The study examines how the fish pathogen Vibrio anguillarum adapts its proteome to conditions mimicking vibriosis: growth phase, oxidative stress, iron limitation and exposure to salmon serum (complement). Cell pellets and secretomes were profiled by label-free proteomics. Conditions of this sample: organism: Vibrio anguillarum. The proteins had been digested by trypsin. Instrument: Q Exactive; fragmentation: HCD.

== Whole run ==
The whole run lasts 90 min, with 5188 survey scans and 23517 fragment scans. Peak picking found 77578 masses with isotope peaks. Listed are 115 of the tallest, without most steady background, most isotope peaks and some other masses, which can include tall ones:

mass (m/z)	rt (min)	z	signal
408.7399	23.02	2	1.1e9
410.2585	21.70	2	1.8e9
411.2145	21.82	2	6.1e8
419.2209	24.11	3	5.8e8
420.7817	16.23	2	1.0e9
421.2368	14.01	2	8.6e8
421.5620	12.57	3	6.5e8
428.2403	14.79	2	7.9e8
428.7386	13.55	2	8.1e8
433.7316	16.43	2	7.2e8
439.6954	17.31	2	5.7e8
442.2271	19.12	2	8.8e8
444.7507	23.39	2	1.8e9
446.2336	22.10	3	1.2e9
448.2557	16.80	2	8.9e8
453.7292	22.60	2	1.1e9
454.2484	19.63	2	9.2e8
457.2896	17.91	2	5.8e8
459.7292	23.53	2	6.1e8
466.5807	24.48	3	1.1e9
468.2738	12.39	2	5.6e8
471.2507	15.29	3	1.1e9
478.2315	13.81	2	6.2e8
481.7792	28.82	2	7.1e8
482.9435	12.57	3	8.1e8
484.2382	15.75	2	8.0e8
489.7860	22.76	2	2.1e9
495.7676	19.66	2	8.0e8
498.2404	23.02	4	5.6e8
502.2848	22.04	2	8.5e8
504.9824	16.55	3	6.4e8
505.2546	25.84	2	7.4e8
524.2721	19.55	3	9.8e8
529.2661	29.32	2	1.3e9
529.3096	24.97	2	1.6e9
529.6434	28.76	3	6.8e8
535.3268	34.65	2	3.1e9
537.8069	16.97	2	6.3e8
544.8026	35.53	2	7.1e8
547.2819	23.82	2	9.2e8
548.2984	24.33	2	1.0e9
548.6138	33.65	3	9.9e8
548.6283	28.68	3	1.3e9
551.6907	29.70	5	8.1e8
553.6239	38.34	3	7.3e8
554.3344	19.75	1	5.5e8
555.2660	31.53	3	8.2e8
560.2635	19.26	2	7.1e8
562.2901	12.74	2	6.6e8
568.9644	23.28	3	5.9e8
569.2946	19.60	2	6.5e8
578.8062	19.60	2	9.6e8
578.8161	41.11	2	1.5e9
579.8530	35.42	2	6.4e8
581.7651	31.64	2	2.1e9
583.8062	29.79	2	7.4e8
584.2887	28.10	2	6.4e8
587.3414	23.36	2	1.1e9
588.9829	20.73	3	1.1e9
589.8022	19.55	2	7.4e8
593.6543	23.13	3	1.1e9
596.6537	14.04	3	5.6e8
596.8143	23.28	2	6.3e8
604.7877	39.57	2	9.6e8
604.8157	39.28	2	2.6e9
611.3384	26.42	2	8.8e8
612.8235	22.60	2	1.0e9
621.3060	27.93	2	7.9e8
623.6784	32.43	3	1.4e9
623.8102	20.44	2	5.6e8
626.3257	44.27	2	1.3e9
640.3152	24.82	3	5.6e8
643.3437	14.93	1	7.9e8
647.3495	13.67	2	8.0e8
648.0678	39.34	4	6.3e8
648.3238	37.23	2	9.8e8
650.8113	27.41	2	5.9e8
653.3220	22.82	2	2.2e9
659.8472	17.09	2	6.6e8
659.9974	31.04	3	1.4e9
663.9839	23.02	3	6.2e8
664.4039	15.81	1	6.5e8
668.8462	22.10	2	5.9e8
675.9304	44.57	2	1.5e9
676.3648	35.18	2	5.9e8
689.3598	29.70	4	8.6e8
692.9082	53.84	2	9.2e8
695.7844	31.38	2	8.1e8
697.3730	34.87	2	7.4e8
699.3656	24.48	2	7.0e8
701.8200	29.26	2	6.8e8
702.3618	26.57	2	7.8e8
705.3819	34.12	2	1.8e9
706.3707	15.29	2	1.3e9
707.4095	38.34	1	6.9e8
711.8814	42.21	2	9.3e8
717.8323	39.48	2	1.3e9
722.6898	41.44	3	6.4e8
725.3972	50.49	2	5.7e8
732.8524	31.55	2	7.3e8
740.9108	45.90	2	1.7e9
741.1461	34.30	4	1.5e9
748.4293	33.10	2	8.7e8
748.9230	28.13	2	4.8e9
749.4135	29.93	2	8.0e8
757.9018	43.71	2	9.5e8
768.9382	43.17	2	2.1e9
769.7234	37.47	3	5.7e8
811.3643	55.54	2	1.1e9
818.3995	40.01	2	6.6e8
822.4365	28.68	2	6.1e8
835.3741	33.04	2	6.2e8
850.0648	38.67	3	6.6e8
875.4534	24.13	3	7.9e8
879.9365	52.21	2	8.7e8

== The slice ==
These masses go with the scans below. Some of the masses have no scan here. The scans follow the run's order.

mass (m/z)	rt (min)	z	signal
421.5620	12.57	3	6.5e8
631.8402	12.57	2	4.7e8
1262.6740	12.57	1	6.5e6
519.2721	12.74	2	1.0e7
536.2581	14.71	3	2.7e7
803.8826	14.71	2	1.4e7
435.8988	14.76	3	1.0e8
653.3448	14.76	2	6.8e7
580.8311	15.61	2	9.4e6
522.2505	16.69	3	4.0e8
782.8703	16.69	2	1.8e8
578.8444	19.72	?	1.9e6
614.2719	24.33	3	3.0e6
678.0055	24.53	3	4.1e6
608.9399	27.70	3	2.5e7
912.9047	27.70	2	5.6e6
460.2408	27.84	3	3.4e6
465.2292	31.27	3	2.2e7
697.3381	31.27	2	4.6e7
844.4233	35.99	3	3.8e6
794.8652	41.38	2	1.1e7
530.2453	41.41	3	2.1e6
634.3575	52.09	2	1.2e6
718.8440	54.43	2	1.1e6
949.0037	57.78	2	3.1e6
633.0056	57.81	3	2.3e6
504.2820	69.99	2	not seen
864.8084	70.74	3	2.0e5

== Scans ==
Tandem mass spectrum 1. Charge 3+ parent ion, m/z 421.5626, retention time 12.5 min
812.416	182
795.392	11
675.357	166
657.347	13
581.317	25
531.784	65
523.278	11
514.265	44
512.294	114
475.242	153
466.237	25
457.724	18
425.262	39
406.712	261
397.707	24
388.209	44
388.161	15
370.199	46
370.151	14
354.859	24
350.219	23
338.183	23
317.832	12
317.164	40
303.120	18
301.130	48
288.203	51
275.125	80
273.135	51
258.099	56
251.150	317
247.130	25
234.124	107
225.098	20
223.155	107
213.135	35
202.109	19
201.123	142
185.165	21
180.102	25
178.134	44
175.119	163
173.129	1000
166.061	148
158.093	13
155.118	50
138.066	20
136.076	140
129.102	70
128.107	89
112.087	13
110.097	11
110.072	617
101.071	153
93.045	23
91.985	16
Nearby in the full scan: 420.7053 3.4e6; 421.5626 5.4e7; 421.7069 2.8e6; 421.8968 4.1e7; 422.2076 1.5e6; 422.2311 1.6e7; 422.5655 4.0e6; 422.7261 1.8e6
Putative peptide: TVLHHYSHLR, probability 99%
Interpreted peaks: 175.119 [y1] | 288.203 [y2] | 425.262 [y3] | 213.135 [y3²⁺] | 512.294 [y4] | 675.357 [y5] | 338.183 [y5²⁺] | 812.416 [y6] | 406.712 [y6²⁺] | 475.242 [y7²⁺] | 317.164 [y7³⁺] | 531.784 [y8²⁺] | 354.859 [y8³⁺] | 581.317 [y9²⁺] | 201.123 [b2] | 158.093 [y1-NH3] | 657.347 [y5-H2O] | 795.392 [y6-NH3] | 397.707 [y6-H2O²⁺] | 466.237 [y7-H2O²⁺] | 173.129 [a2] | 223.155 [LH-CO internal] | 225.098 [SH internal] | 247.130 [HH-CO internal] | 251.150 [LH internal] | 273.135 [HY-CO internal] | 275.125 [HH internal] | 301.130 [HY internal] | 350.219 [VLH internal] | 370.151 [HYS-H2O internal] | 388.161 [HYS internal] | 388.209 [LHH internal] | 110.072 [imm(H)] | 112.087 [imm(R-NH3)] | 136.076 [imm(Y)]

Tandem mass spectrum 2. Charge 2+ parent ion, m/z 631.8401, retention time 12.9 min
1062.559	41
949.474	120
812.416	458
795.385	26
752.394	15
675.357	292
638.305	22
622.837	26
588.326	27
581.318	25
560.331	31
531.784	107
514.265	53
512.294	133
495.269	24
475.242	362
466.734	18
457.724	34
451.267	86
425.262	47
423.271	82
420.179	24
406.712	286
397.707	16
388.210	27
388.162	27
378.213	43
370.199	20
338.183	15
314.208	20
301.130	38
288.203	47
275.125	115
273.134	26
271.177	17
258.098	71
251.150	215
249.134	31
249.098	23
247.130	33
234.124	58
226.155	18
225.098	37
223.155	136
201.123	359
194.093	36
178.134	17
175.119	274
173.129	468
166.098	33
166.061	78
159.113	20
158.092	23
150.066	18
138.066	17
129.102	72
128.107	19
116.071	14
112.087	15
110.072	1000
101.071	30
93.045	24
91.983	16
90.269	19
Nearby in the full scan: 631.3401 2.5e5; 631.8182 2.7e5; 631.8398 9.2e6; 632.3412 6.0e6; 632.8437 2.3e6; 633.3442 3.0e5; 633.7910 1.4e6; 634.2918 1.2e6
Same neutral mass as scan 1, at another charge and at about the same time. Recurring here: that scan's y4, y5, y5²⁺, y6, y6²⁺, y7²⁺, y8²⁺ and y9²⁺.
Putative peptide: TVLHHYSHLR, probability 99%
Interpreted peaks: 175.119 [y1] | 288.203 [y2] | 425.262 [y3] | 512.294 [y4] | 675.357 [y5] | 338.183 [y5²⁺] | 812.416 [y6] | 406.712 [y6²⁺] | 949.474 [y7] | 475.242 [y7²⁺] | 1062.559 [y8] | 531.784 [y8²⁺] | 581.318 [y9²⁺] | 201.123 [b2] | 314.208 [b3] | 451.267 [b4] | 588.326 [b5] | 158.092 [y1-NH3] | 271.177 [y2-NH3] | 495.269 [y4-NH3] | 795.385 [y6-NH3] | 397.707 [y6-H2O²⁺] | 173.129 [a2] | 423.271 [a4] | 560.331 [a5] | 622.837 [precursor-H2O²⁺] | 223.155 [LH-CO internal] | 225.098 [SH internal] | 247.130 [HH-CO internal] | 251.150 [LH internal] | 273.134 [HY-CO internal] | 275.125 [HH internal] | 301.130 [HY internal] | 388.162 [HYS internal] | 388.210 [LHH internal] | 110.072 [imm(H)] | 112.087 [imm(R-NH3)]

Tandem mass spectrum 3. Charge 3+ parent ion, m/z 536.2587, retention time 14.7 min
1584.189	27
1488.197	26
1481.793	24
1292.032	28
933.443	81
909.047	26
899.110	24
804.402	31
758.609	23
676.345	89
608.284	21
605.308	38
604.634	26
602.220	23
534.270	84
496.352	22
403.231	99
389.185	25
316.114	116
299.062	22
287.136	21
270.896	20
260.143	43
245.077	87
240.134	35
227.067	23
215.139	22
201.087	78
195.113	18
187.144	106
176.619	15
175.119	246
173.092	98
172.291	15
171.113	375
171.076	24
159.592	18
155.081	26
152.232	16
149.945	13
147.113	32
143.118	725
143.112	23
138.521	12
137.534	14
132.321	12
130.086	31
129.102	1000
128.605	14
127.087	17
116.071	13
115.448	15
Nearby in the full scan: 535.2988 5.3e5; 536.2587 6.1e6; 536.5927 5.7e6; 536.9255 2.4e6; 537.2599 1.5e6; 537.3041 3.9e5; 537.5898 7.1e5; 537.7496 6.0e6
Putative peptide: VAEDMKEQAAMVER, probability 99%
Interpreted peaks: 175.119 [y1] | 403.231 [y3] | 534.270 [y4] | 605.308 [y5] | 676.345 [y6] | 804.402 [y7] | 933.443 [y8] | 171.113 [b2] | 287.136 [y2-NH3] | 143.118 [a2] | 173.092 [AE-CO internal] | 201.087 [AE internal] | 227.067 [ED-H2O internal] | 245.077 [ED internal] | 260.143 [MK internal] | 316.114 [AED internal] | 389.185 [MKE internal]

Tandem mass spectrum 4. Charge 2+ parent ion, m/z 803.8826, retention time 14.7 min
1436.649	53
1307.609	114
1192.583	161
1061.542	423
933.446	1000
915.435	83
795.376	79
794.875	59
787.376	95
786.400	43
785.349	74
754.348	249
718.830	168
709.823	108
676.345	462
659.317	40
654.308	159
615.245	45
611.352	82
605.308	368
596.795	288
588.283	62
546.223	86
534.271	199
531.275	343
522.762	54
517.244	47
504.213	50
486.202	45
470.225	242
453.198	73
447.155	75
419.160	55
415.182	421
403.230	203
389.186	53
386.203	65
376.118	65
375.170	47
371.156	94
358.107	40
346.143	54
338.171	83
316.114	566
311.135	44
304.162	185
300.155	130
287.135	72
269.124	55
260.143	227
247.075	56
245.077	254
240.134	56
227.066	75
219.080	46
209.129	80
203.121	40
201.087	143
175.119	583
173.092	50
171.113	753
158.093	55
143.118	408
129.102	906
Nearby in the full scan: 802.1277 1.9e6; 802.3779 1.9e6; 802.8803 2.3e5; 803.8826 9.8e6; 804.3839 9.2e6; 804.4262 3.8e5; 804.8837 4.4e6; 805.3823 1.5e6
Same neutral mass as scan 3, in a different charge state and at about the same time. Shared peaks include scan 3's b2, y1, y3, y4, y5, y6 and y8.
Putative peptide: VAEDMKEQAAMVER, probability 99%
Interpreted peaks: 175.119 [y1] | 304.162 [y2] | 403.230 [y3] | 534.271 [y4] | 605.308 [y5] | 676.345 [y6] | 933.446 [y8] | 1061.542 [y9] | 531.275 [y9²⁺] | 1192.583 [y10] | 596.795 [y10²⁺] | 1307.609 [y11] | 654.308 [y11²⁺] | 1436.649 [y12] | 718.830 [y12²⁺] | 754.348 [y13²⁺] | 171.113 [b2] | 300.155 [b3] | 415.182 [b4] | 546.223 [b5] | 158.093 [y1-NH3] | 287.135 [y2-NH3] | 386.203 [y3-NH3] | 517.244 [y4-NH3] | 588.283 [y5-NH3] | 659.317 [y6-NH3] | 786.400 [y7-H2O] | 787.376 [y7-NH3] | 915.435 [y8-H2O] | 522.762 [y9-NH3²⁺] | 709.823 [y12-H2O²⁺] | 785.349 [b7-H2O] | 143.118 [a2] | 794.875 [precursor-H2O²⁺] | 795.376 [precursor-NH3²⁺] | 173.092 [AE-CO internal] | 201.087 [AE internal] | 219.080 [DM-CO internal] | 227.066 [ED-H2O internal] | 245.077 [ED internal] | 247.075 [DM internal] | 260.143 [MK internal] | 316.114 [AED internal] | 358.107 [EDM-H2O internal] | 375.170 [DMK internal] | 376.118 [EDM internal] | 389.186 [MKE internal] | 447.155 [AEDM internal] | 504.213 [EDMK internal]

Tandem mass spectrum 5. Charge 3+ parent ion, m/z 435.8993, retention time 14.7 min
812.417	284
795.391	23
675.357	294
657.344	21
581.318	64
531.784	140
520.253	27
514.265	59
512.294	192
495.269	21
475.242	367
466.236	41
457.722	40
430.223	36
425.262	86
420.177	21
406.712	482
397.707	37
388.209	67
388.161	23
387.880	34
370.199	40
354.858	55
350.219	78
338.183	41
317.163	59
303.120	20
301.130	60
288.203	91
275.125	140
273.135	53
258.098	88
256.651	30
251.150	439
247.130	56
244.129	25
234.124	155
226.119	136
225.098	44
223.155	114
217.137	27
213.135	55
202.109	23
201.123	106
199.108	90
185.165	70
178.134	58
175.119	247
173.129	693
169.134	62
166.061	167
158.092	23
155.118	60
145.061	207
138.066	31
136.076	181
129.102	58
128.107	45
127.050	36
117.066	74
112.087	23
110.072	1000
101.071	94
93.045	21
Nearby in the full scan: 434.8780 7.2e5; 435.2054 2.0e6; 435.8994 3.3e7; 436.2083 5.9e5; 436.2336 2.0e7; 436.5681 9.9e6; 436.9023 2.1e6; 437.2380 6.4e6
Against scan 1, this peptide measures about 43.01 Da heavier. Recurring here: that scan's y5²⁺, y6, y6²⁺, y7²⁺, y7³⁺, y8²⁺, y8³⁺ and y9²⁺. Moved by the same mass: that scan's b2 to 244.129.
Putative peptide: [+43.0058]-TVLHHYSHLR, probability 90%
Interpreted peaks: 175.119 [y1] | 288.203 [y2] | 425.262 [y3] | 213.135 [y3²⁺] | 512.294 [y4] | 256.651 [y4²⁺] | 675.357 [y5] | 338.183 [y5²⁺] | 812.417 [y6] | 406.712 [y6²⁺] | 475.242 [y7²⁺] | 317.163 [y7³⁺] | 531.784 [y8²⁺] | 354.858 [y8³⁺] | 581.318 [y9²⁺] | 387.880 [y9³⁺] | 145.061 [b1] | 244.129 [b2] | 158.092 [y1-NH3] | 495.269 [y4-NH3] | 657.344 [y5-H2O] | 795.391 [y6-NH3] | 466.236 [y7-H2O²⁺] | 226.119 [b2-H2O] | 117.066 [a1] | 430.223 [precursor-NH3³⁺] | 223.155 [LH-CO internal] | 225.098 [SH internal] | 247.130 [HH-CO internal] | 251.150 [LH internal] | 273.135 [HY-CO internal] | 275.125 [HH internal] | 301.130 [HY internal] | 350.219 [VLH internal] | 388.161 [HYS internal] | 388.209 [LHH internal] | 110.072 [imm(H)] | 112.087 [imm(R-NH3)] | 136.076 [imm(Y)]

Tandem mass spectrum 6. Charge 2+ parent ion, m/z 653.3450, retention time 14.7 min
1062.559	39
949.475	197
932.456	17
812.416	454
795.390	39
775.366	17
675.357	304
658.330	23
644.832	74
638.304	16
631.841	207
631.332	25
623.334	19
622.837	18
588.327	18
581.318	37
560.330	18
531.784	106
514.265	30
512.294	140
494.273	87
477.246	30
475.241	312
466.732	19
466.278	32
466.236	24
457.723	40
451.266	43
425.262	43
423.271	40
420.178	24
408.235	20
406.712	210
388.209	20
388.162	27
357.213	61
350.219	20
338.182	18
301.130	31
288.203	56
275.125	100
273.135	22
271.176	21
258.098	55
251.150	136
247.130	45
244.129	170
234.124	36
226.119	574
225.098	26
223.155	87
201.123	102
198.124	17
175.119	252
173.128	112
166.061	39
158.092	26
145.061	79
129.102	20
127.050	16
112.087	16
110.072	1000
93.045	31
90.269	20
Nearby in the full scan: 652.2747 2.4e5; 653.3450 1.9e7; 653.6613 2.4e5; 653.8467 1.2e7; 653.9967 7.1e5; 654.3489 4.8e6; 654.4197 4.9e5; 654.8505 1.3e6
The same neutral mass as scan 5, in a different charge state and at about the same time. Shared peaks include scan 5's y4, y5, y5²⁺, y6, y6²⁺, y7²⁺, y8²⁺ and y9²⁺.
Putative peptide: [+43.0058]-TVLHHYSHLR, probability 90%
Interpreted peaks: 175.119 [y1] | 288.203 [y2] | 425.262 [y3] | 512.294 [y4] | 675.357 [y5] | 338.182 [y5²⁺] | 812.416 [y6] | 406.712 [y6²⁺] | 949.475 [y7] | 475.241 [y7²⁺] | 1062.559 [y8] | 531.784 [y8²⁺] | 581.318 [y9²⁺] | 145.061 [b1] | 244.129 [b2] | 357.213 [b3] | 494.273 [b4] | 631.332 [b5] | 158.092 [y1-NH3] | 271.176 [y2-NH3] | 408.235 [y3-NH3] | 658.330 [y5-NH3] | 795.390 [y6-NH3] | 932.456 [y7-NH3] | 466.236 [y7-H2O²⁺] | 466.732 [y7-NH3²⁺] | 226.119 [b2-H2O] | 466.278 [a4] | 644.832 [precursor-NH3²⁺] | 223.155 [LH-CO internal] | 225.098 [SH internal] | 247.130 [HH-CO internal] | 251.150 [LH internal] | 273.135 [HY-CO internal] | 275.125 [HH internal] | 301.130 [HY internal] | 350.219 [VLH internal] | 388.162 [HYS internal] | 388.209 [LHH internal] | 110.072 [imm(H)] | 112.087 [imm(R-NH3)]

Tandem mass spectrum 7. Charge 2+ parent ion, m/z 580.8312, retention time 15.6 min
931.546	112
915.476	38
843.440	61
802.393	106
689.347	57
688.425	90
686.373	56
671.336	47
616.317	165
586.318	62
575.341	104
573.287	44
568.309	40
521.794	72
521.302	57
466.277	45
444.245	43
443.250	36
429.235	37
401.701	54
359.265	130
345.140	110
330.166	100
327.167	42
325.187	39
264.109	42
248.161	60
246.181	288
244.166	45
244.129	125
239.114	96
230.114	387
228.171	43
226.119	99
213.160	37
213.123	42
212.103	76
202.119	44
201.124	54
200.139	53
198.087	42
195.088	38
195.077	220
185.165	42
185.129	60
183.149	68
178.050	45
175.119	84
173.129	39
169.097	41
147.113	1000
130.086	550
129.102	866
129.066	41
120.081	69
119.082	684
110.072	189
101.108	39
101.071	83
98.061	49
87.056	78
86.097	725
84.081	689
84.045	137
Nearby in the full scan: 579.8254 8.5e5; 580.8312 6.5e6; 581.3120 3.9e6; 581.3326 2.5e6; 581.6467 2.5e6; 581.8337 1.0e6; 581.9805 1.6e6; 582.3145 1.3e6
Putative peptide: TQDKITDIVK, probability 99%
Interpreted peaks: 147.113 [y1] | 246.181 [y2] | 359.265 [y3] | 575.341 [y5] | 688.425 [y6] | 931.546 [y8] | 466.277 [y8²⁺] | 230.114 [b2] | 345.140 [b3] | 586.318 [b5] | 802.393 [b7] | 401.701 [b7²⁺] | 915.476 [b8] | 129.102 [y1-H2O] | 130.086 [y1-NH3] | 228.171 [y2-H2O] | 521.302 [y9-H2O²⁺] | 521.794 [y9-NH3²⁺] | 212.103 [b2-H2O] | 568.309 [b5-H2O] | 202.119 [a2] | 185.165 [IV-CO internal] | 213.160 [IV internal] | 244.129 [DK internal] | 330.166 [ITD internal] | 429.235 [TDIV internal] | 443.250 [ITDI internal] | 84.045 [imm(Q-NH3)] | 84.081 [imm(K-NH3)] | 86.097 [imm(L/I)] | 101.071 [imm(Q)] | 101.108 [imm(K)]

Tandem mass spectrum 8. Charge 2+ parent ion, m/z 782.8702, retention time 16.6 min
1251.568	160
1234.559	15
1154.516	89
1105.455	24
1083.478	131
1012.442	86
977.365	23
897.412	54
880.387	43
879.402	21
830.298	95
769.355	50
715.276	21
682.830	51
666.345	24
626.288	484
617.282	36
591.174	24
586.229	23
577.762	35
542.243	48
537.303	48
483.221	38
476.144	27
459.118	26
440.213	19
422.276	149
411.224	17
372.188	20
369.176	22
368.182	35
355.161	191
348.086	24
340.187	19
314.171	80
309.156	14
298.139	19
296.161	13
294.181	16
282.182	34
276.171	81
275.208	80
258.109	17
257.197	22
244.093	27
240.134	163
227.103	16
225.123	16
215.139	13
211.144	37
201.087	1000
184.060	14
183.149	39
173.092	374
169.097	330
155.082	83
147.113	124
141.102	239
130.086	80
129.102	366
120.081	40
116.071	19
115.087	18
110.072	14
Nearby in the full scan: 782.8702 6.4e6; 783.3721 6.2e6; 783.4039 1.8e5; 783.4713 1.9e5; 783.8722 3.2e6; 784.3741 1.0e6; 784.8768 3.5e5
Putative peptide: AELPAADQCEDFKK, probability 99%
Interpreted peaks: 147.113 [y1] | 275.208 [y2] | 422.276 [y3] | 537.303 [y4] | 666.345 [y5] | 769.355 [y6] | 897.412 [y7] | 1012.442 [y8] | 1083.478 [y9] | 542.243 [y9²⁺] | 1154.516 [y10] | 577.762 [y10²⁺] | 1251.568 [y11] | 626.288 [y11²⁺] | 682.830 [y12²⁺] | 201.087 [b2] | 314.171 [b3] | 411.224 [b4] | 129.102 [y1-H2O] | 130.086 [y1-NH3] | 257.197 [y2-H2O] | 879.402 [y7-H2O] | 880.387 [y7-NH3] | 617.282 [y11-H2O²⁺] | 296.161 [b3-H2O] | 173.092 [a2] | 141.102 [PA-CO internal] | 169.097 [PA internal] | 183.149 [LP-CO internal] | 211.144 [LP internal] | 240.134 [PAA internal] | 244.093 [DQ internal] | 258.109 [AAD internal] | 276.171 [FK internal] | 282.182 [LPA internal] | 340.187 [ELP internal] | 348.086 [CED internal] | 355.161 [PAAD internal] | 476.144 [DQCE internal] | 483.221 [PAADQ internal] | 586.229 [PAADQC internal] | 120.081 [imm(F)]

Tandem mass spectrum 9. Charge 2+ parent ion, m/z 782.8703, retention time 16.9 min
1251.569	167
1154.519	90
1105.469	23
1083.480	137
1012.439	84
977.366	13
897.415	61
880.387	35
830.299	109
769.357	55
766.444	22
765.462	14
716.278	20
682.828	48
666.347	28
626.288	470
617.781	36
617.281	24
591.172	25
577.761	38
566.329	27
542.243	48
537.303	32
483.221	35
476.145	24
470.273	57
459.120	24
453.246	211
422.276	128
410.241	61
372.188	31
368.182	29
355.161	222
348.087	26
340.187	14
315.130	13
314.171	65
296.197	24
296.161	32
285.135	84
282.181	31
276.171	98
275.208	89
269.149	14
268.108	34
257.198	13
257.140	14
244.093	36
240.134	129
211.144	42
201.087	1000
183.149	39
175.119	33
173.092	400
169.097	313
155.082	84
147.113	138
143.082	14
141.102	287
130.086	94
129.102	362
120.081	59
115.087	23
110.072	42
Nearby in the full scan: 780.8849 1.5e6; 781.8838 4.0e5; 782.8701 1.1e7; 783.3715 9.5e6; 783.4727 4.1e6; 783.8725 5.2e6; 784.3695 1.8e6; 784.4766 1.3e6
The same precursor as scan 8 and at about the same time. Recurring here: that scan's y8, y9, y9²⁺, y10, y10²⁺, y11, y11²⁺ and y12²⁺.
Putative peptide: AELPAADQCEDFKK, probability 99%
Interpreted peaks: 147.113 [y1] | 275.208 [y2] | 422.276 [y3] | 537.303 [y4] | 666.347 [y5] | 769.357 [y6] | 897.415 [y7] | 1012.439 [y8] | 1083.480 [y9] | 542.243 [y9²⁺] | 1154.519 [y10] | 577.761 [y10²⁺] | 1251.569 [y11] | 626.288 [y11²⁺] | 682.828 [y12²⁺] | 201.087 [b2] | 314.171 [b3] | 129.102 [y1-H2O] | 130.086 [y1-NH3] | 257.198 [y2-H2O] | 880.387 [y7-NH3] | 617.281 [y11-H2O²⁺] | 617.781 [y11-NH3²⁺] | 296.161 [b3-H2O] | 173.092 [a2] | 115.087 [AA-CO internal] | 141.102 [PA-CO internal] | 143.082 [AA internal] | 169.097 [PA internal] | 183.149 [LP-CO internal] | 211.144 [LP internal] | 240.134 [PAA internal] | 244.093 [DQ internal] | 276.171 [FK internal] | 282.181 [LPA internal] | 315.130 [ADQ internal] | 340.187 [ELP internal] | 348.087 [CED internal] | 355.161 [PAAD internal] | 476.145 [DQCE internal] | 483.221 [PAADQ internal] | 120.081 [imm(F)]

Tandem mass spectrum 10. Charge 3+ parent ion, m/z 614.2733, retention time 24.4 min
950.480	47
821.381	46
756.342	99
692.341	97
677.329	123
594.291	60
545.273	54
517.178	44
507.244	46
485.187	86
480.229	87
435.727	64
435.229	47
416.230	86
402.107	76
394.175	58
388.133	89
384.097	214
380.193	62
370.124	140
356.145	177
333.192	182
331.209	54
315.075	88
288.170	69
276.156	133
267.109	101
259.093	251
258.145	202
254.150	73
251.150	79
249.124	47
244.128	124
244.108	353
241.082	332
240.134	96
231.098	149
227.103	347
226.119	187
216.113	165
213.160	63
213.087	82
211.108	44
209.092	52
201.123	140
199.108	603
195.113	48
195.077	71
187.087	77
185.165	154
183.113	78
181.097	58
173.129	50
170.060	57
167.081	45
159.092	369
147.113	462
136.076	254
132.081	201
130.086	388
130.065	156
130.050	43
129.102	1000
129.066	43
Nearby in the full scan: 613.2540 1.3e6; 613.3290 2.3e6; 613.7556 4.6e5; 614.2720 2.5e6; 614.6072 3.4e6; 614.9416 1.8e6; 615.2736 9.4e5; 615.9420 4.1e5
Putative peptide: PEEEEVDKEFEM[+15.9949]WK, probability 99%
Interpreted peaks: 147.113 [y1] | 333.192 [y2] | 480.229 [y3] | 756.342 [y5] | 507.244 [y7²⁺] | 227.103 [b2] | 356.145 [b3] | 485.187 [b4] | 129.102 [y1-H2O] | 130.086 [y1-NH3] | 416.230 [y3-CH4SO] | 545.273 [y4-CH4SO] | 692.341 [y5-CH4SO] | 821.381 [y6-CH4SO] | 209.092 [b2-H2O] | 199.108 [a2] | 370.124 [EEE-H2O internal] | 388.133 [EEE internal] | 517.178 [EEEE internal] | 159.092 [imm(W)]

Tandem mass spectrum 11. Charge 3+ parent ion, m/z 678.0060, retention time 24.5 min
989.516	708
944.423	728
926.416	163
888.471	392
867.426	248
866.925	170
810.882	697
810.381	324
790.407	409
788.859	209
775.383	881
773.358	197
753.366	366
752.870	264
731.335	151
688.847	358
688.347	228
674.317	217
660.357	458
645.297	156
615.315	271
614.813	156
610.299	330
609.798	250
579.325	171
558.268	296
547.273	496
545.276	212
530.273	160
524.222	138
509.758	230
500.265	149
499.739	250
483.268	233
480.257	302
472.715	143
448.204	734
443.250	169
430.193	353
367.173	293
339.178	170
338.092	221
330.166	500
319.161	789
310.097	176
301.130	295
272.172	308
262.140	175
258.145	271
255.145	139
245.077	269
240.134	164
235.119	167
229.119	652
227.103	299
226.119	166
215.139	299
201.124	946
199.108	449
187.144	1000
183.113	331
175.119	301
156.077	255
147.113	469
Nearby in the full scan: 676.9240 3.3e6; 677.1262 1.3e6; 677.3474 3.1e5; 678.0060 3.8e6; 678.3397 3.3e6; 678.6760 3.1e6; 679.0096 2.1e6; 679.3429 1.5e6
Putative peptide: SGIYHSGANGVTLDLVEGDK, probability 99%
Interpreted peaks: 147.113 [y1] | 262.140 [y2] | 319.161 [y3] | 448.204 [y4] | 547.273 [y5] | 660.357 [y6] | 775.383 [y7] | 888.471 [y8] | 989.516 [y9] | 258.145 [b3] | 558.268 [b5] | 645.297 [b6] | 773.358 [b8] | 944.423 [b10] | 472.715 [b10²⁺] | 430.193 [y4-H2O] | 240.134 [b3-H2O] | 926.416 [b10-H2O] | 530.273 [a5] | 330.166 [TLD internal] | 443.250 [TLDL internal]
Another precursor seems to contribute: TGAHLVSTHNAEENNALDEFTQWSSRPNPR, charge 5, m/z 676.52; its peaks: 175.119 [y1] | 272.172 [y2] | 367.173 [b4] | 480.257 [b5] | 483.268 [y4] | 579.325 [b6]

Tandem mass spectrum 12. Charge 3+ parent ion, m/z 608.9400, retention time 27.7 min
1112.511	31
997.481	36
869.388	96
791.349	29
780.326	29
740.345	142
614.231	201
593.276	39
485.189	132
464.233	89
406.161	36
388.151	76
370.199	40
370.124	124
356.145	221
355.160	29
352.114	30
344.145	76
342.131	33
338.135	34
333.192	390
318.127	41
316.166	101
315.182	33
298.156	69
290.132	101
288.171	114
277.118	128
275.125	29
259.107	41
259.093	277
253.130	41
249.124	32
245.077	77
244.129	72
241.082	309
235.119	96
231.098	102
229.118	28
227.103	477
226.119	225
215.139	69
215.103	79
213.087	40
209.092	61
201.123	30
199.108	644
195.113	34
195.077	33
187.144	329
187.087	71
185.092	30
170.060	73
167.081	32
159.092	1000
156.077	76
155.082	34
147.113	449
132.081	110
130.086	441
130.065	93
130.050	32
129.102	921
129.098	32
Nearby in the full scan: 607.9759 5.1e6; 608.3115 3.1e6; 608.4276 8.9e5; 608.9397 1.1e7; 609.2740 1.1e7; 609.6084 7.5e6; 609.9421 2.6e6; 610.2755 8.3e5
Compared with scan 10, this peptide measures about 16.00 Da lighter. Shared peaks include that scan's b2, b3, b4, y1 and y2. Moved by the same mass: that scan's y3 to 464.233, y5 to 740.345.
Putative peptide: PEEEEVDKEFEMWK, probability 99%
Interpreted peaks: 147.113 [y1] | 333.192 [y2] | 464.233 [y3] | 593.276 [y4] | 740.345 [y5] | 869.388 [y6] | 997.481 [y7] | 1112.511 [y8] | 227.103 [b2] | 356.145 [b3] | 485.189 [b4] | 614.231 [b5] | 129.102 [y1-H2O] | 130.086 [y1-NH3] | 315.182 [y2-H2O] | 316.166 [y2-NH3] | 791.349 [y12-NH3²⁺] | 209.092 [b2-H2O] | 338.135 [b3-H2O] | 199.108 [a2] | 201.123 [EV-CO internal] | 215.103 [VD internal] | 229.118 [EV internal] | 231.098 [EE-CO internal] | 241.082 [EE-H2O internal] | 244.129 [DK internal] | 249.124 [EF-CO internal] | 259.093 [EE internal] | 259.107 [EF-H2O internal] | 277.118 [EF internal] | 290.132 [MW-CO internal] | 318.127 [MW internal] | 344.145 [EVD internal] | 388.151 [EFE-H2O internal] | 406.161 [EFE internal] | 159.092 [imm(W)]

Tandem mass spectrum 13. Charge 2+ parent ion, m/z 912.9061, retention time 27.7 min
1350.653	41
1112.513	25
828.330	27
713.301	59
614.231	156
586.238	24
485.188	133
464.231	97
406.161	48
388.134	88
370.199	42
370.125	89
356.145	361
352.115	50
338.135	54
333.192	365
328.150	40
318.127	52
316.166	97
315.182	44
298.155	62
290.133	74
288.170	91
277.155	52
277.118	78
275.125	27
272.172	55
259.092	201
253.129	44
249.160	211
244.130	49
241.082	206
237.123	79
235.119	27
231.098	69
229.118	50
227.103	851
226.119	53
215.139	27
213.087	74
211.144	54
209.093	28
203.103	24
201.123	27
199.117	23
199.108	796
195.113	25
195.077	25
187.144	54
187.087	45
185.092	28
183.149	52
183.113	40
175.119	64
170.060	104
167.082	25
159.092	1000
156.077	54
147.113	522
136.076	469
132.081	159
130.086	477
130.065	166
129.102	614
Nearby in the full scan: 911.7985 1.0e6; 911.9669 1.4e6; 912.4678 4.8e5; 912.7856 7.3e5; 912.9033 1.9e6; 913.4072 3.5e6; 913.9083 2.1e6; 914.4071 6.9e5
The same neutral mass as scan 12, at another charge and at about the same time. Shared peaks include that scan's b2, b3, b4, b5, y1, y2, y3 and y8.
Putative peptide: PEEEEVDKEFEMWK, probability 99%
Interpreted peaks: 147.113 [y1] | 333.192 [y2] | 464.231 [y3] | 1112.513 [y8] | 227.103 [b2] | 356.145 [b3] | 485.188 [b4] | 614.231 [b5] | 713.301 [b6] | 828.330 [b7] | 129.102 [y1-H2O] | 130.086 [y1-NH3] | 315.182 [y2-H2O] | 316.166 [y2-NH3] | 209.093 [b2-H2O] | 338.135 [b3-H2O] | 199.108 [a2] | 328.150 [a3] | 586.238 [a5] | 201.123 [EV-CO internal] | 229.118 [EV internal] | 231.098 [EE-CO internal] | 241.082 [EE-H2O internal] | 244.130 [DK internal] | 259.092 [EE internal] | 277.118 [EF internal] | 290.133 [MW-CO internal] | 318.127 [MW internal] | 370.125 [EEE-H2O internal] | 388.134 [EEE internal] | 406.161 [EFE internal] | 159.092 [imm(W)]

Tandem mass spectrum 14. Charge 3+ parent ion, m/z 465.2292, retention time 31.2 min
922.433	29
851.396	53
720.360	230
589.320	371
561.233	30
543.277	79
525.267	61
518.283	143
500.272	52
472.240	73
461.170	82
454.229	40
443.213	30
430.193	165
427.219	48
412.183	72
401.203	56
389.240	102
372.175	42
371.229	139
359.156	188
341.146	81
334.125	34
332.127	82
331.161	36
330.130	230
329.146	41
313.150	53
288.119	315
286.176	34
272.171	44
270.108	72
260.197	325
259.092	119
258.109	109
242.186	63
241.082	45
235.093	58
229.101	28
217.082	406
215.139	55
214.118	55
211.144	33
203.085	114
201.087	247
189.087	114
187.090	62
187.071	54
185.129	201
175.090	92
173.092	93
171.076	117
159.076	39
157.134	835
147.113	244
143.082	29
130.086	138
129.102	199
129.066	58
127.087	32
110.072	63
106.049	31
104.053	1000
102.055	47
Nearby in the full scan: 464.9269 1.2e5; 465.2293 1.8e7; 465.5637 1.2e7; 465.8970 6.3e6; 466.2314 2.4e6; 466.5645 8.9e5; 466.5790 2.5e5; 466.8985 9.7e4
Putative peptide: AITDAAMMAEELK, probability 99%
Interpreted peaks: 147.113 [y1] | 260.197 [y2] | 389.240 [y3] | 518.283 [y4] | 589.320 [y5] | 720.360 [y6] | 851.396 [y7] | 922.433 [y8] | 185.129 [b2] | 286.176 [b3] | 401.203 [b4] | 472.240 [b5] | 543.277 [b6] | 129.102 [y1-H2O] | 130.086 [y1-NH3] | 242.186 [y2-H2O] | 371.229 [y3-H2O] | 500.272 [y4-H2O] | 454.229 [b5-H2O] | 525.267 [b6-H2O] | 157.134 [a2] | 143.082 [AA internal] | 159.076 [DA-CO internal] | 173.092 [AE-CO internal] | 175.090 [AM-CO internal] | 187.071 [DA internal] | 189.087 [TD-CO internal] | 201.087 [AE internal] | 203.085 [AM internal] | 215.139 [IT internal] | 217.082 [TD internal] | 241.082 [EE-H2O internal] | 258.109 [DAA internal] | 259.092 [EE internal] | 270.108 [TDA-H2O internal] | 288.119 [TDA internal] | 330.130 [AEE internal] | 332.127 [MAE internal] | 334.125 [AMM internal] | 359.156 [TDAA internal] | 372.175 [EEL internal] | 443.213 [AEEL internal] | 461.170 [MAEE internal] | 102.055 [imm(E)] | 104.053 [imm(M)]

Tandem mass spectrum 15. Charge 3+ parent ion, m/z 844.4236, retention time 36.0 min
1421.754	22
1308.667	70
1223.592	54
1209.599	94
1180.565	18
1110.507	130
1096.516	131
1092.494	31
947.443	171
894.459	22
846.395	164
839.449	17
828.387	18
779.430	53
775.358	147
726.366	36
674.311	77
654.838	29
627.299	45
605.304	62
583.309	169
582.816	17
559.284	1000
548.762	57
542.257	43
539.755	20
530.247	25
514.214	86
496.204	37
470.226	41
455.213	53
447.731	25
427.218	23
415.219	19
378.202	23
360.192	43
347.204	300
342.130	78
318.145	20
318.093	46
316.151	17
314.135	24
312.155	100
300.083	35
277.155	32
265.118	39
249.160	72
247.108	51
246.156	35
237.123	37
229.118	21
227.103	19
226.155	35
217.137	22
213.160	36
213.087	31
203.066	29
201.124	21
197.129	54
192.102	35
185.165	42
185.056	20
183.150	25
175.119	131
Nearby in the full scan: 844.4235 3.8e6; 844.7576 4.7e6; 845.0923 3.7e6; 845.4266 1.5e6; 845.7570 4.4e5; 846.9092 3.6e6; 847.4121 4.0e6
Putative peptide: KPEDLPVDSDLVLYTATDPDTAR, probability 99%
Interpreted peaks: 175.119 [y1] | 246.156 [y2] | 347.204 [y3] | 559.284 [y5] | 674.311 [y6] | 775.358 [y7] | 846.395 [y8] | 947.443 [y9] | 1110.507 [y10] | 1223.592 [y11] | 226.155 [b2] | 470.226 [b4] | 583.309 [b5] | 779.430 [b7] | 894.459 [b8] | 447.731 [b8²⁺] | 1096.516 [b10] | 548.762 [b10²⁺] | 1209.599 [b11] | 605.304 [b11²⁺] | 1308.667 [b12] | 654.838 [b12²⁺] | 1421.754 [b13] | 542.257 [y5-NH3] | 828.387 [y8-H2O] | 1092.494 [y10-H2O] | 227.103 [b4-NH3²⁺] | 539.755 [b10-H2O²⁺] | 185.056 [DS-H2O internal] | 185.165 [LV-CO internal] | 197.129 [PV internal] | 201.124 [DL-CO internal] | 203.066 [DS internal] | 213.087 [DP internal] | 213.160 [LV internal] | 229.118 [DL internal] | 237.123 [YT-CO internal] | 247.108 [YT-H2O internal] | 249.160 [LY-CO internal] | 265.118 [YT internal] | 277.155 [LY internal] | 300.083 [DSD-H2O internal] | 312.155 [PVD internal] | 314.135 [TDP internal] | 316.151 [SDL internal] | 318.093 [DSD internal] | 342.130 [PED internal] | 360.192 [LYT-H2O internal] | 378.202 [LYT internal] | 415.219 [SDLV internal] | 455.213 [PEDL internal] | 514.214 [PVDSD internal] | 627.299 [PVDSDL internal]

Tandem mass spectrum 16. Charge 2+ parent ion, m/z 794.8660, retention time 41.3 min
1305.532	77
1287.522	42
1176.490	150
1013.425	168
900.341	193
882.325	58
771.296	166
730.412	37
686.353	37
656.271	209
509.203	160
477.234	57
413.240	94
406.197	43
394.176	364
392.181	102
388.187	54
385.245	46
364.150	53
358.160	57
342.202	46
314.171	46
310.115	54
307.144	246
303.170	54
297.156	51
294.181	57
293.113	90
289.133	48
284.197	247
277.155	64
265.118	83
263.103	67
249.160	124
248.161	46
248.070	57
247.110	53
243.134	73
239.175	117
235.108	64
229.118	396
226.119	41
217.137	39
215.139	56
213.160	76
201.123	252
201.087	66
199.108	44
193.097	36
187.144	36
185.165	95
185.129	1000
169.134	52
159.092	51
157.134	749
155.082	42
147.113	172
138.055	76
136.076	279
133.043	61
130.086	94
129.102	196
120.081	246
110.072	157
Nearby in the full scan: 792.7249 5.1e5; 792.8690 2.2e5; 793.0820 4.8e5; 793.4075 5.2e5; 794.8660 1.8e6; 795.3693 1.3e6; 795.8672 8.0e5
Putative peptide: ALVEYLEDFDSC[+57.0215]K, probability 99%
Interpreted peaks: 147.113 [y1] | 307.144 [y2] | 394.176 [y3] | 509.203 [y4] | 656.271 [y5] | 771.296 [y6] | 900.341 [y7] | 1013.425 [y8] | 1176.490 [y9] | 1305.532 [y10] | 185.129 [b2] | 284.197 [b3] | 413.240 [b4] | 129.102 [y1-H2O] | 130.086 [y1-NH3] | 289.133 [y2-H2O] | 882.325 [y7-H2O] | 1287.522 [y10-H2O] | 157.134 [a2] | 385.245 [a4] | 185.165 [LV-CO internal] | 201.123 [VE-CO internal] | 213.160 [LV internal] | 215.139 [LE-CO internal] | 229.118 [VE internal] | 235.108 [DF-CO internal] | 243.134 [LE internal] | 248.070 [SC[+57.0215] internal] | 249.160 [YL-CO internal] | 263.103 [DF internal] | 265.118 [EY-CO internal] | 277.155 [YL internal] | 293.113 [EY internal] | 342.202 [LVE internal] | 358.160 [LED internal] | 388.187 [EYL-H2O internal] | 392.181 [VEY internal] | 406.197 [EYL internal] | 120.081 [imm(F)] | 133.043 [imm(C(cam))] | 136.076 [imm(Y)]

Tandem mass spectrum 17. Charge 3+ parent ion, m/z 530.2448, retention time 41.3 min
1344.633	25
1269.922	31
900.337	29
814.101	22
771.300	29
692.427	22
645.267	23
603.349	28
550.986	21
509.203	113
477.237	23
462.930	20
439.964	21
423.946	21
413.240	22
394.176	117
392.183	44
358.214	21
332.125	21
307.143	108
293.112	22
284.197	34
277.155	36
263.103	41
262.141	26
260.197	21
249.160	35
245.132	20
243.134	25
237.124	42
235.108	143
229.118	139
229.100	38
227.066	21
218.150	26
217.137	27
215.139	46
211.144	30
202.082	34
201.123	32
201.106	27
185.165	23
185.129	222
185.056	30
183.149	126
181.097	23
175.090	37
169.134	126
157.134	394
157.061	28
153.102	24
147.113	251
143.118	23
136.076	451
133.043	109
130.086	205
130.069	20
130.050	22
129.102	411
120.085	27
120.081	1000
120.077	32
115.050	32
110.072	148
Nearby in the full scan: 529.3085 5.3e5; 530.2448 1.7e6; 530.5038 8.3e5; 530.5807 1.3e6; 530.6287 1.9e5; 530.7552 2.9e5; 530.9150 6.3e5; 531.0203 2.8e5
The same neutral mass as scan 16, in a different charge state and at about the same time. Shared peaks include that scan's b3, b4, y1, y2, y3, y4, y6 and y7.
Putative peptide: ALVEYLEDFDSC[+57.0215]K, probability 99%
Interpreted peaks: 147.113 [y1] | 307.143 [y2] | 394.176 [y3] | 509.203 [y4] | 771.300 [y6] | 900.337 [y7] | 185.129 [b2] | 284.197 [b3] | 413.240 [b4] | 129.102 [y1-H2O] | 130.086 [y1-NH3] | 157.134 [a2] | 201.123 [VE-CO internal] | 215.139 [LE-CO internal] | 229.118 [VE internal] | 235.108 [DF-CO internal] | 243.134 [LE internal] | 249.160 [YL-CO internal] | 263.103 [DF internal] | 277.155 [YL internal] | 293.112 [EY internal] | 392.183 [VEY internal] | 120.081 [imm(F)] | 133.043 [imm(C(cam))] | 136.076 [imm(Y)]

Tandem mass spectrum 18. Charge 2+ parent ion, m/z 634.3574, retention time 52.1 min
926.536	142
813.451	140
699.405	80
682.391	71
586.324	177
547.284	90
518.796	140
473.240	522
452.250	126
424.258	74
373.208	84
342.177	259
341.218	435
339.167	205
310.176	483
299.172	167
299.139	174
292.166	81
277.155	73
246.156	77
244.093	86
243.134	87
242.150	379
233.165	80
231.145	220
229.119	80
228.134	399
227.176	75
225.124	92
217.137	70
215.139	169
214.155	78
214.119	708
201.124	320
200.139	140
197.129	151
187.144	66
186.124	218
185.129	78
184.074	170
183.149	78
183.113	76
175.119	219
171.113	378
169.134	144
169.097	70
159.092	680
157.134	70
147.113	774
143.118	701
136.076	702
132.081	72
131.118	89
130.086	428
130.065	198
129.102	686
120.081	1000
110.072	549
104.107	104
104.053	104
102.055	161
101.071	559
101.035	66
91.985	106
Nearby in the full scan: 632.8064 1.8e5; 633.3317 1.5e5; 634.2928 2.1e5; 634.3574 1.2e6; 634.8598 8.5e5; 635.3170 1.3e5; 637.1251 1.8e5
Putative peptide: [+43.0058]-GLQLNLIYYK, probability 80%
Interpreted peaks: 147.113 [y1] | 310.176 [y2] | 473.240 [y3] | 586.324 [y4] | 699.405 [y5] | 813.451 [y6] | 926.536 [y7] | 101.035 [b1] | 214.119 [b2] | 342.177 [b3] | 682.391 [b6] | 129.102 [y1-H2O] | 130.086 [y1-NH3] | 292.166 [y2-H2O] | 186.124 [a2] | 341.218 [LNL internal] | 101.071 [imm(Q)] | 136.076 [imm(Y)]

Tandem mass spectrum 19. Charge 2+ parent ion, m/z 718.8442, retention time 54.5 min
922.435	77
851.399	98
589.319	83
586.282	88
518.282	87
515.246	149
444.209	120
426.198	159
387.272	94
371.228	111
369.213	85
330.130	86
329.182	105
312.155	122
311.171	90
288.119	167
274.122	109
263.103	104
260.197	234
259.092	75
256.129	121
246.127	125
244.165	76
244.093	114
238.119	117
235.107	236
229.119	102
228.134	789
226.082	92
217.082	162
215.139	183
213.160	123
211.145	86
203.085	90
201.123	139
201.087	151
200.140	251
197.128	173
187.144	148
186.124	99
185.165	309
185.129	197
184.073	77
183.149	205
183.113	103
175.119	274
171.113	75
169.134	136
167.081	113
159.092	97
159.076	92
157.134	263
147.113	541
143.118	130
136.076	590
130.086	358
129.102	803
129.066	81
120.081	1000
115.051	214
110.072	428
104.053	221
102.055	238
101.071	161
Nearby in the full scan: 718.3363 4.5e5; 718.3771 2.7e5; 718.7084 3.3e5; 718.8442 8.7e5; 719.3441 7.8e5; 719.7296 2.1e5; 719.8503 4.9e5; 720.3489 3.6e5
Against scan 14, this peptide measures about 43.01 Da heavier. The peaks in common include scan 14's y1, y2, y4, y5, y7 and y8. Shifted by that mass: scan 14's b2 to 228.134, b3 to 329.182, b4 to 444.209, b5 to 515.246, b6 to 586.282.
Putative peptide: [+43.0058]-AITDAAMMAEELK, probability 90%
Interpreted peaks: 147.113 [y1] | 260.197 [y2] | 518.282 [y4] | 589.319 [y5] | 851.399 [y7] | 922.435 [y8] | 115.051 [b1] | 228.134 [b2] | 329.182 [b3] | 444.209 [b4] | 515.246 [b5] | 586.282 [b6] | 129.102 [y1-H2O] | 130.086 [y1-NH3] | 371.228 [y3-H2O] | 311.171 [b3-H2O] | 200.140 [a2] | 274.122 [AAM internal] | 288.119 [TDA internal] | 330.130 [AEE internal] | 102.055 [imm(E)] | 104.053 [imm(M)]

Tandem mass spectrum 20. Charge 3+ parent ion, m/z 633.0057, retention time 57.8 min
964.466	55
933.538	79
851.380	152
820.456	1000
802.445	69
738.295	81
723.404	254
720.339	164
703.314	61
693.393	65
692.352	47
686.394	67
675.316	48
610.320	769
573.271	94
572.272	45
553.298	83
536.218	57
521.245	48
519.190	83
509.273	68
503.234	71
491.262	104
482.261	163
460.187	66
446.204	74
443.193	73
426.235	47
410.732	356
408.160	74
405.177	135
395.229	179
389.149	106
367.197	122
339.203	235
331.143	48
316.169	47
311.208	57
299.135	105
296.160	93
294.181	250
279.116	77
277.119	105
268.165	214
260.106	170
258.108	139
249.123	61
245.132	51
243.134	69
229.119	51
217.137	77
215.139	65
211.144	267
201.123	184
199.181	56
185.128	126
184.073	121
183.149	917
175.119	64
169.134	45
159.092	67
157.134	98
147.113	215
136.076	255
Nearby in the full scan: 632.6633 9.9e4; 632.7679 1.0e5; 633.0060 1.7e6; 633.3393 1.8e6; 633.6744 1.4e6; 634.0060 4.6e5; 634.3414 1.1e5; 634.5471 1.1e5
Putative peptide: LAMQEFMILPIGASTFK, probability 99%
Interpreted peaks: 147.113 [y1] | 294.181 [y2] | 395.229 [y3] | 482.261 [y4] | 553.298 [y5] | 610.320 [y6] | 723.404 [y7] | 820.456 [y8] | 410.732 [y8²⁺] | 933.538 [y9] | 185.128 [b2] | 316.169 [b3] | 573.271 [b5] | 720.339 [b6] | 851.380 [b7] | 964.466 [b8] | 802.445 [y8-H2O] | 703.314 [b6-NH3] | 157.134 [a2] | 183.149 [LP-CO internal] | 211.144 [LP internal] | 217.137 [MI-CO internal] | 245.132 [MI internal] | 249.123 [TF internal] | 258.108 [QE internal] | 260.106 [MQ internal] | 268.165 [PIG internal] | 277.119 [EF internal] | 279.116 [FM internal] | 331.143 [AMQ internal] | 339.203 [PIGA internal] | 389.149 [MQE internal] | 405.177 [QEF internal] | 408.160 [EFM internal] | 426.235 [PIGAS internal] | 460.187 [AMQE internal] | 521.245 [EFMI internal] | 536.218 [MQEF internal]

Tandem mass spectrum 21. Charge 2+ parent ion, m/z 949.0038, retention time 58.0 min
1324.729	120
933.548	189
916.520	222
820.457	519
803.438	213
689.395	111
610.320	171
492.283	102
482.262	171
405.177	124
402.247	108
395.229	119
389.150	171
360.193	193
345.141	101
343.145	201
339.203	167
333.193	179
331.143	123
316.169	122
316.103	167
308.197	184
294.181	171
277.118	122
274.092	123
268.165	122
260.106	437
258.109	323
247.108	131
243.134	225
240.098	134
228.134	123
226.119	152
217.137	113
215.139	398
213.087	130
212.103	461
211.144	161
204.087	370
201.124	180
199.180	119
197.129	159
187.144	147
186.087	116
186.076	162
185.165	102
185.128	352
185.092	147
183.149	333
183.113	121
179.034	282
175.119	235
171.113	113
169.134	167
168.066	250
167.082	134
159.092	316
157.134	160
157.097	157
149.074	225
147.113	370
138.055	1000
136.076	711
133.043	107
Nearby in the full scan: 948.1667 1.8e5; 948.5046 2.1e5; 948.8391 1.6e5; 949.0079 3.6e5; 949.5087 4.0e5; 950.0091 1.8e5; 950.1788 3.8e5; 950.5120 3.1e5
The same neutral mass as scan 20, in a different charge state and at about the same time. The peaks in common include scan 20's b3, y1, y2, y3, y4, y6, y8 and y9.
Putative peptide: LAMQEFMILPIGASTFK, probability 99%
Interpreted peaks: 147.113 [y1] | 294.181 [y2] | 395.229 [y3] | 482.262 [y4] | 610.320 [y6] | 820.457 [y8] | 933.548 [y9] | 1324.729 [y12] | 185.128 [b2] | 316.169 [b3] | 916.520 [y9-NH3] | 157.134 [a2] | 268.165 [PIG internal] | 331.143 [AMQ internal] | 339.203 [PIGA internal] | 389.150 [MQE internal] | 405.177 [QEF internal]

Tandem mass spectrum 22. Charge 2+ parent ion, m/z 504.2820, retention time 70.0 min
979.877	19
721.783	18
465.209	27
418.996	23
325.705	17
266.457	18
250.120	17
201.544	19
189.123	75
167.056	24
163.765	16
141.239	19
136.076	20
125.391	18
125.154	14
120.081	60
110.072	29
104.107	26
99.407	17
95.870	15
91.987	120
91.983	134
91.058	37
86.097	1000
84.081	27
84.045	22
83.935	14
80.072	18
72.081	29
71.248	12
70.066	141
Putative peptide: unidentified

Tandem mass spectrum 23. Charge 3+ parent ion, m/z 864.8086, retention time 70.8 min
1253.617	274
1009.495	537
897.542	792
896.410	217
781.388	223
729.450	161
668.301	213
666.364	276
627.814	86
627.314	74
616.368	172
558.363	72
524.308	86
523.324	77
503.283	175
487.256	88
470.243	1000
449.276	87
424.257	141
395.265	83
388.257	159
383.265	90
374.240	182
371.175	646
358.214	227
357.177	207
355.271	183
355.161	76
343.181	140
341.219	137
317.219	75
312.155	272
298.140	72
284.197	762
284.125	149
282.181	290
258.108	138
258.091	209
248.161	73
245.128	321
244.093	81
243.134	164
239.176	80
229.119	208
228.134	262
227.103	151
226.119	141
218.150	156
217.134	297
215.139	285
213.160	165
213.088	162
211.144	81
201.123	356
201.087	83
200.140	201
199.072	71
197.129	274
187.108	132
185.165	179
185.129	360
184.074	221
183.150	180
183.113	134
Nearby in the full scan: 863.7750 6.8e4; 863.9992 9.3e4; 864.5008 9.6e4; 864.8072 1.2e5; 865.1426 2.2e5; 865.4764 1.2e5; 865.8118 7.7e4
Putative peptide: NTDSHLIN[+0.9840]LPFLESLPAILENIK, probability 90%
Interpreted peaks: 374.240 [y3] | 503.283 [y4] | 616.368 [y5] | 729.450 [y6] | 897.542 [y8] | 449.276 [y8²⁺] | 668.301 [b6] | 781.388 [b7] | 896.410 [b8] | 1009.495 [b9] | 1253.617 [b11] | 627.314 [b11²⁺] | 199.072 [b2-NH3] | 282.181 [LPA internal] | 357.177 [LEN internal] | 358.214 [LPF internal] | 395.265 [LPAI internal] | 487.256 [PFLE internal] | 524.308 [PAILE internal] | 627.814 [b11²⁺ isotope]

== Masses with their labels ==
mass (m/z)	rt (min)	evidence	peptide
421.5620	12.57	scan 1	TVLHHYSHLR
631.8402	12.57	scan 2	TVLHHYSHLR
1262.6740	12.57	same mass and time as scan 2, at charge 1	TVLHHYSHLR
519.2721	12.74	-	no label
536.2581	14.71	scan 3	VAEDMKEQAAMVER
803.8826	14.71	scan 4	VAEDMKEQAAMVER
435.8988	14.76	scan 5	[+43.0058]-TVLHHYSHLR
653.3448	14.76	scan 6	[+43.0058]-TVLHHYSHLR
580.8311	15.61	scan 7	TQDKITDIVK
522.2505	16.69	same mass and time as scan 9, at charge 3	AELPAADQCEDFKK
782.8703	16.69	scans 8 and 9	AELPAADQCEDFKK
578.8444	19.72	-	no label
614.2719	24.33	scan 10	PEEEEVDKEFEM[+15.9949]WK
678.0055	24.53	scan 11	SGIYHSGANGVTLDLVEGDK
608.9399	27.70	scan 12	PEEEEVDKEFEMWK
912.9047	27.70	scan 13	PEEEEVDKEFEMWK
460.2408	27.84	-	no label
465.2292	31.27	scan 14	AITDAAMMAEELK
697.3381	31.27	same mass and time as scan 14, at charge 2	AITDAAMMAEELK
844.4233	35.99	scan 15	KPEDLPVDSDLVLYTATDPDTAR
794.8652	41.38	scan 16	ALVEYLEDFDSC[+57.0215]K
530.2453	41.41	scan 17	ALVEYLEDFDSC[+57.0215]K
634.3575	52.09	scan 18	[+43.0058]-GLQLNLIYYK (uncertain)
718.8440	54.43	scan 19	[+43.0058]-AITDAAMMAEELK
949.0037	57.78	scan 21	LAMQEFMILPIGASTFK
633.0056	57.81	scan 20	LAMQEFMILPIGASTFK
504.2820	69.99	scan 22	no label
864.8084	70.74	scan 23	NTDSHLIN[+0.9840]LPFLESLPAILENIK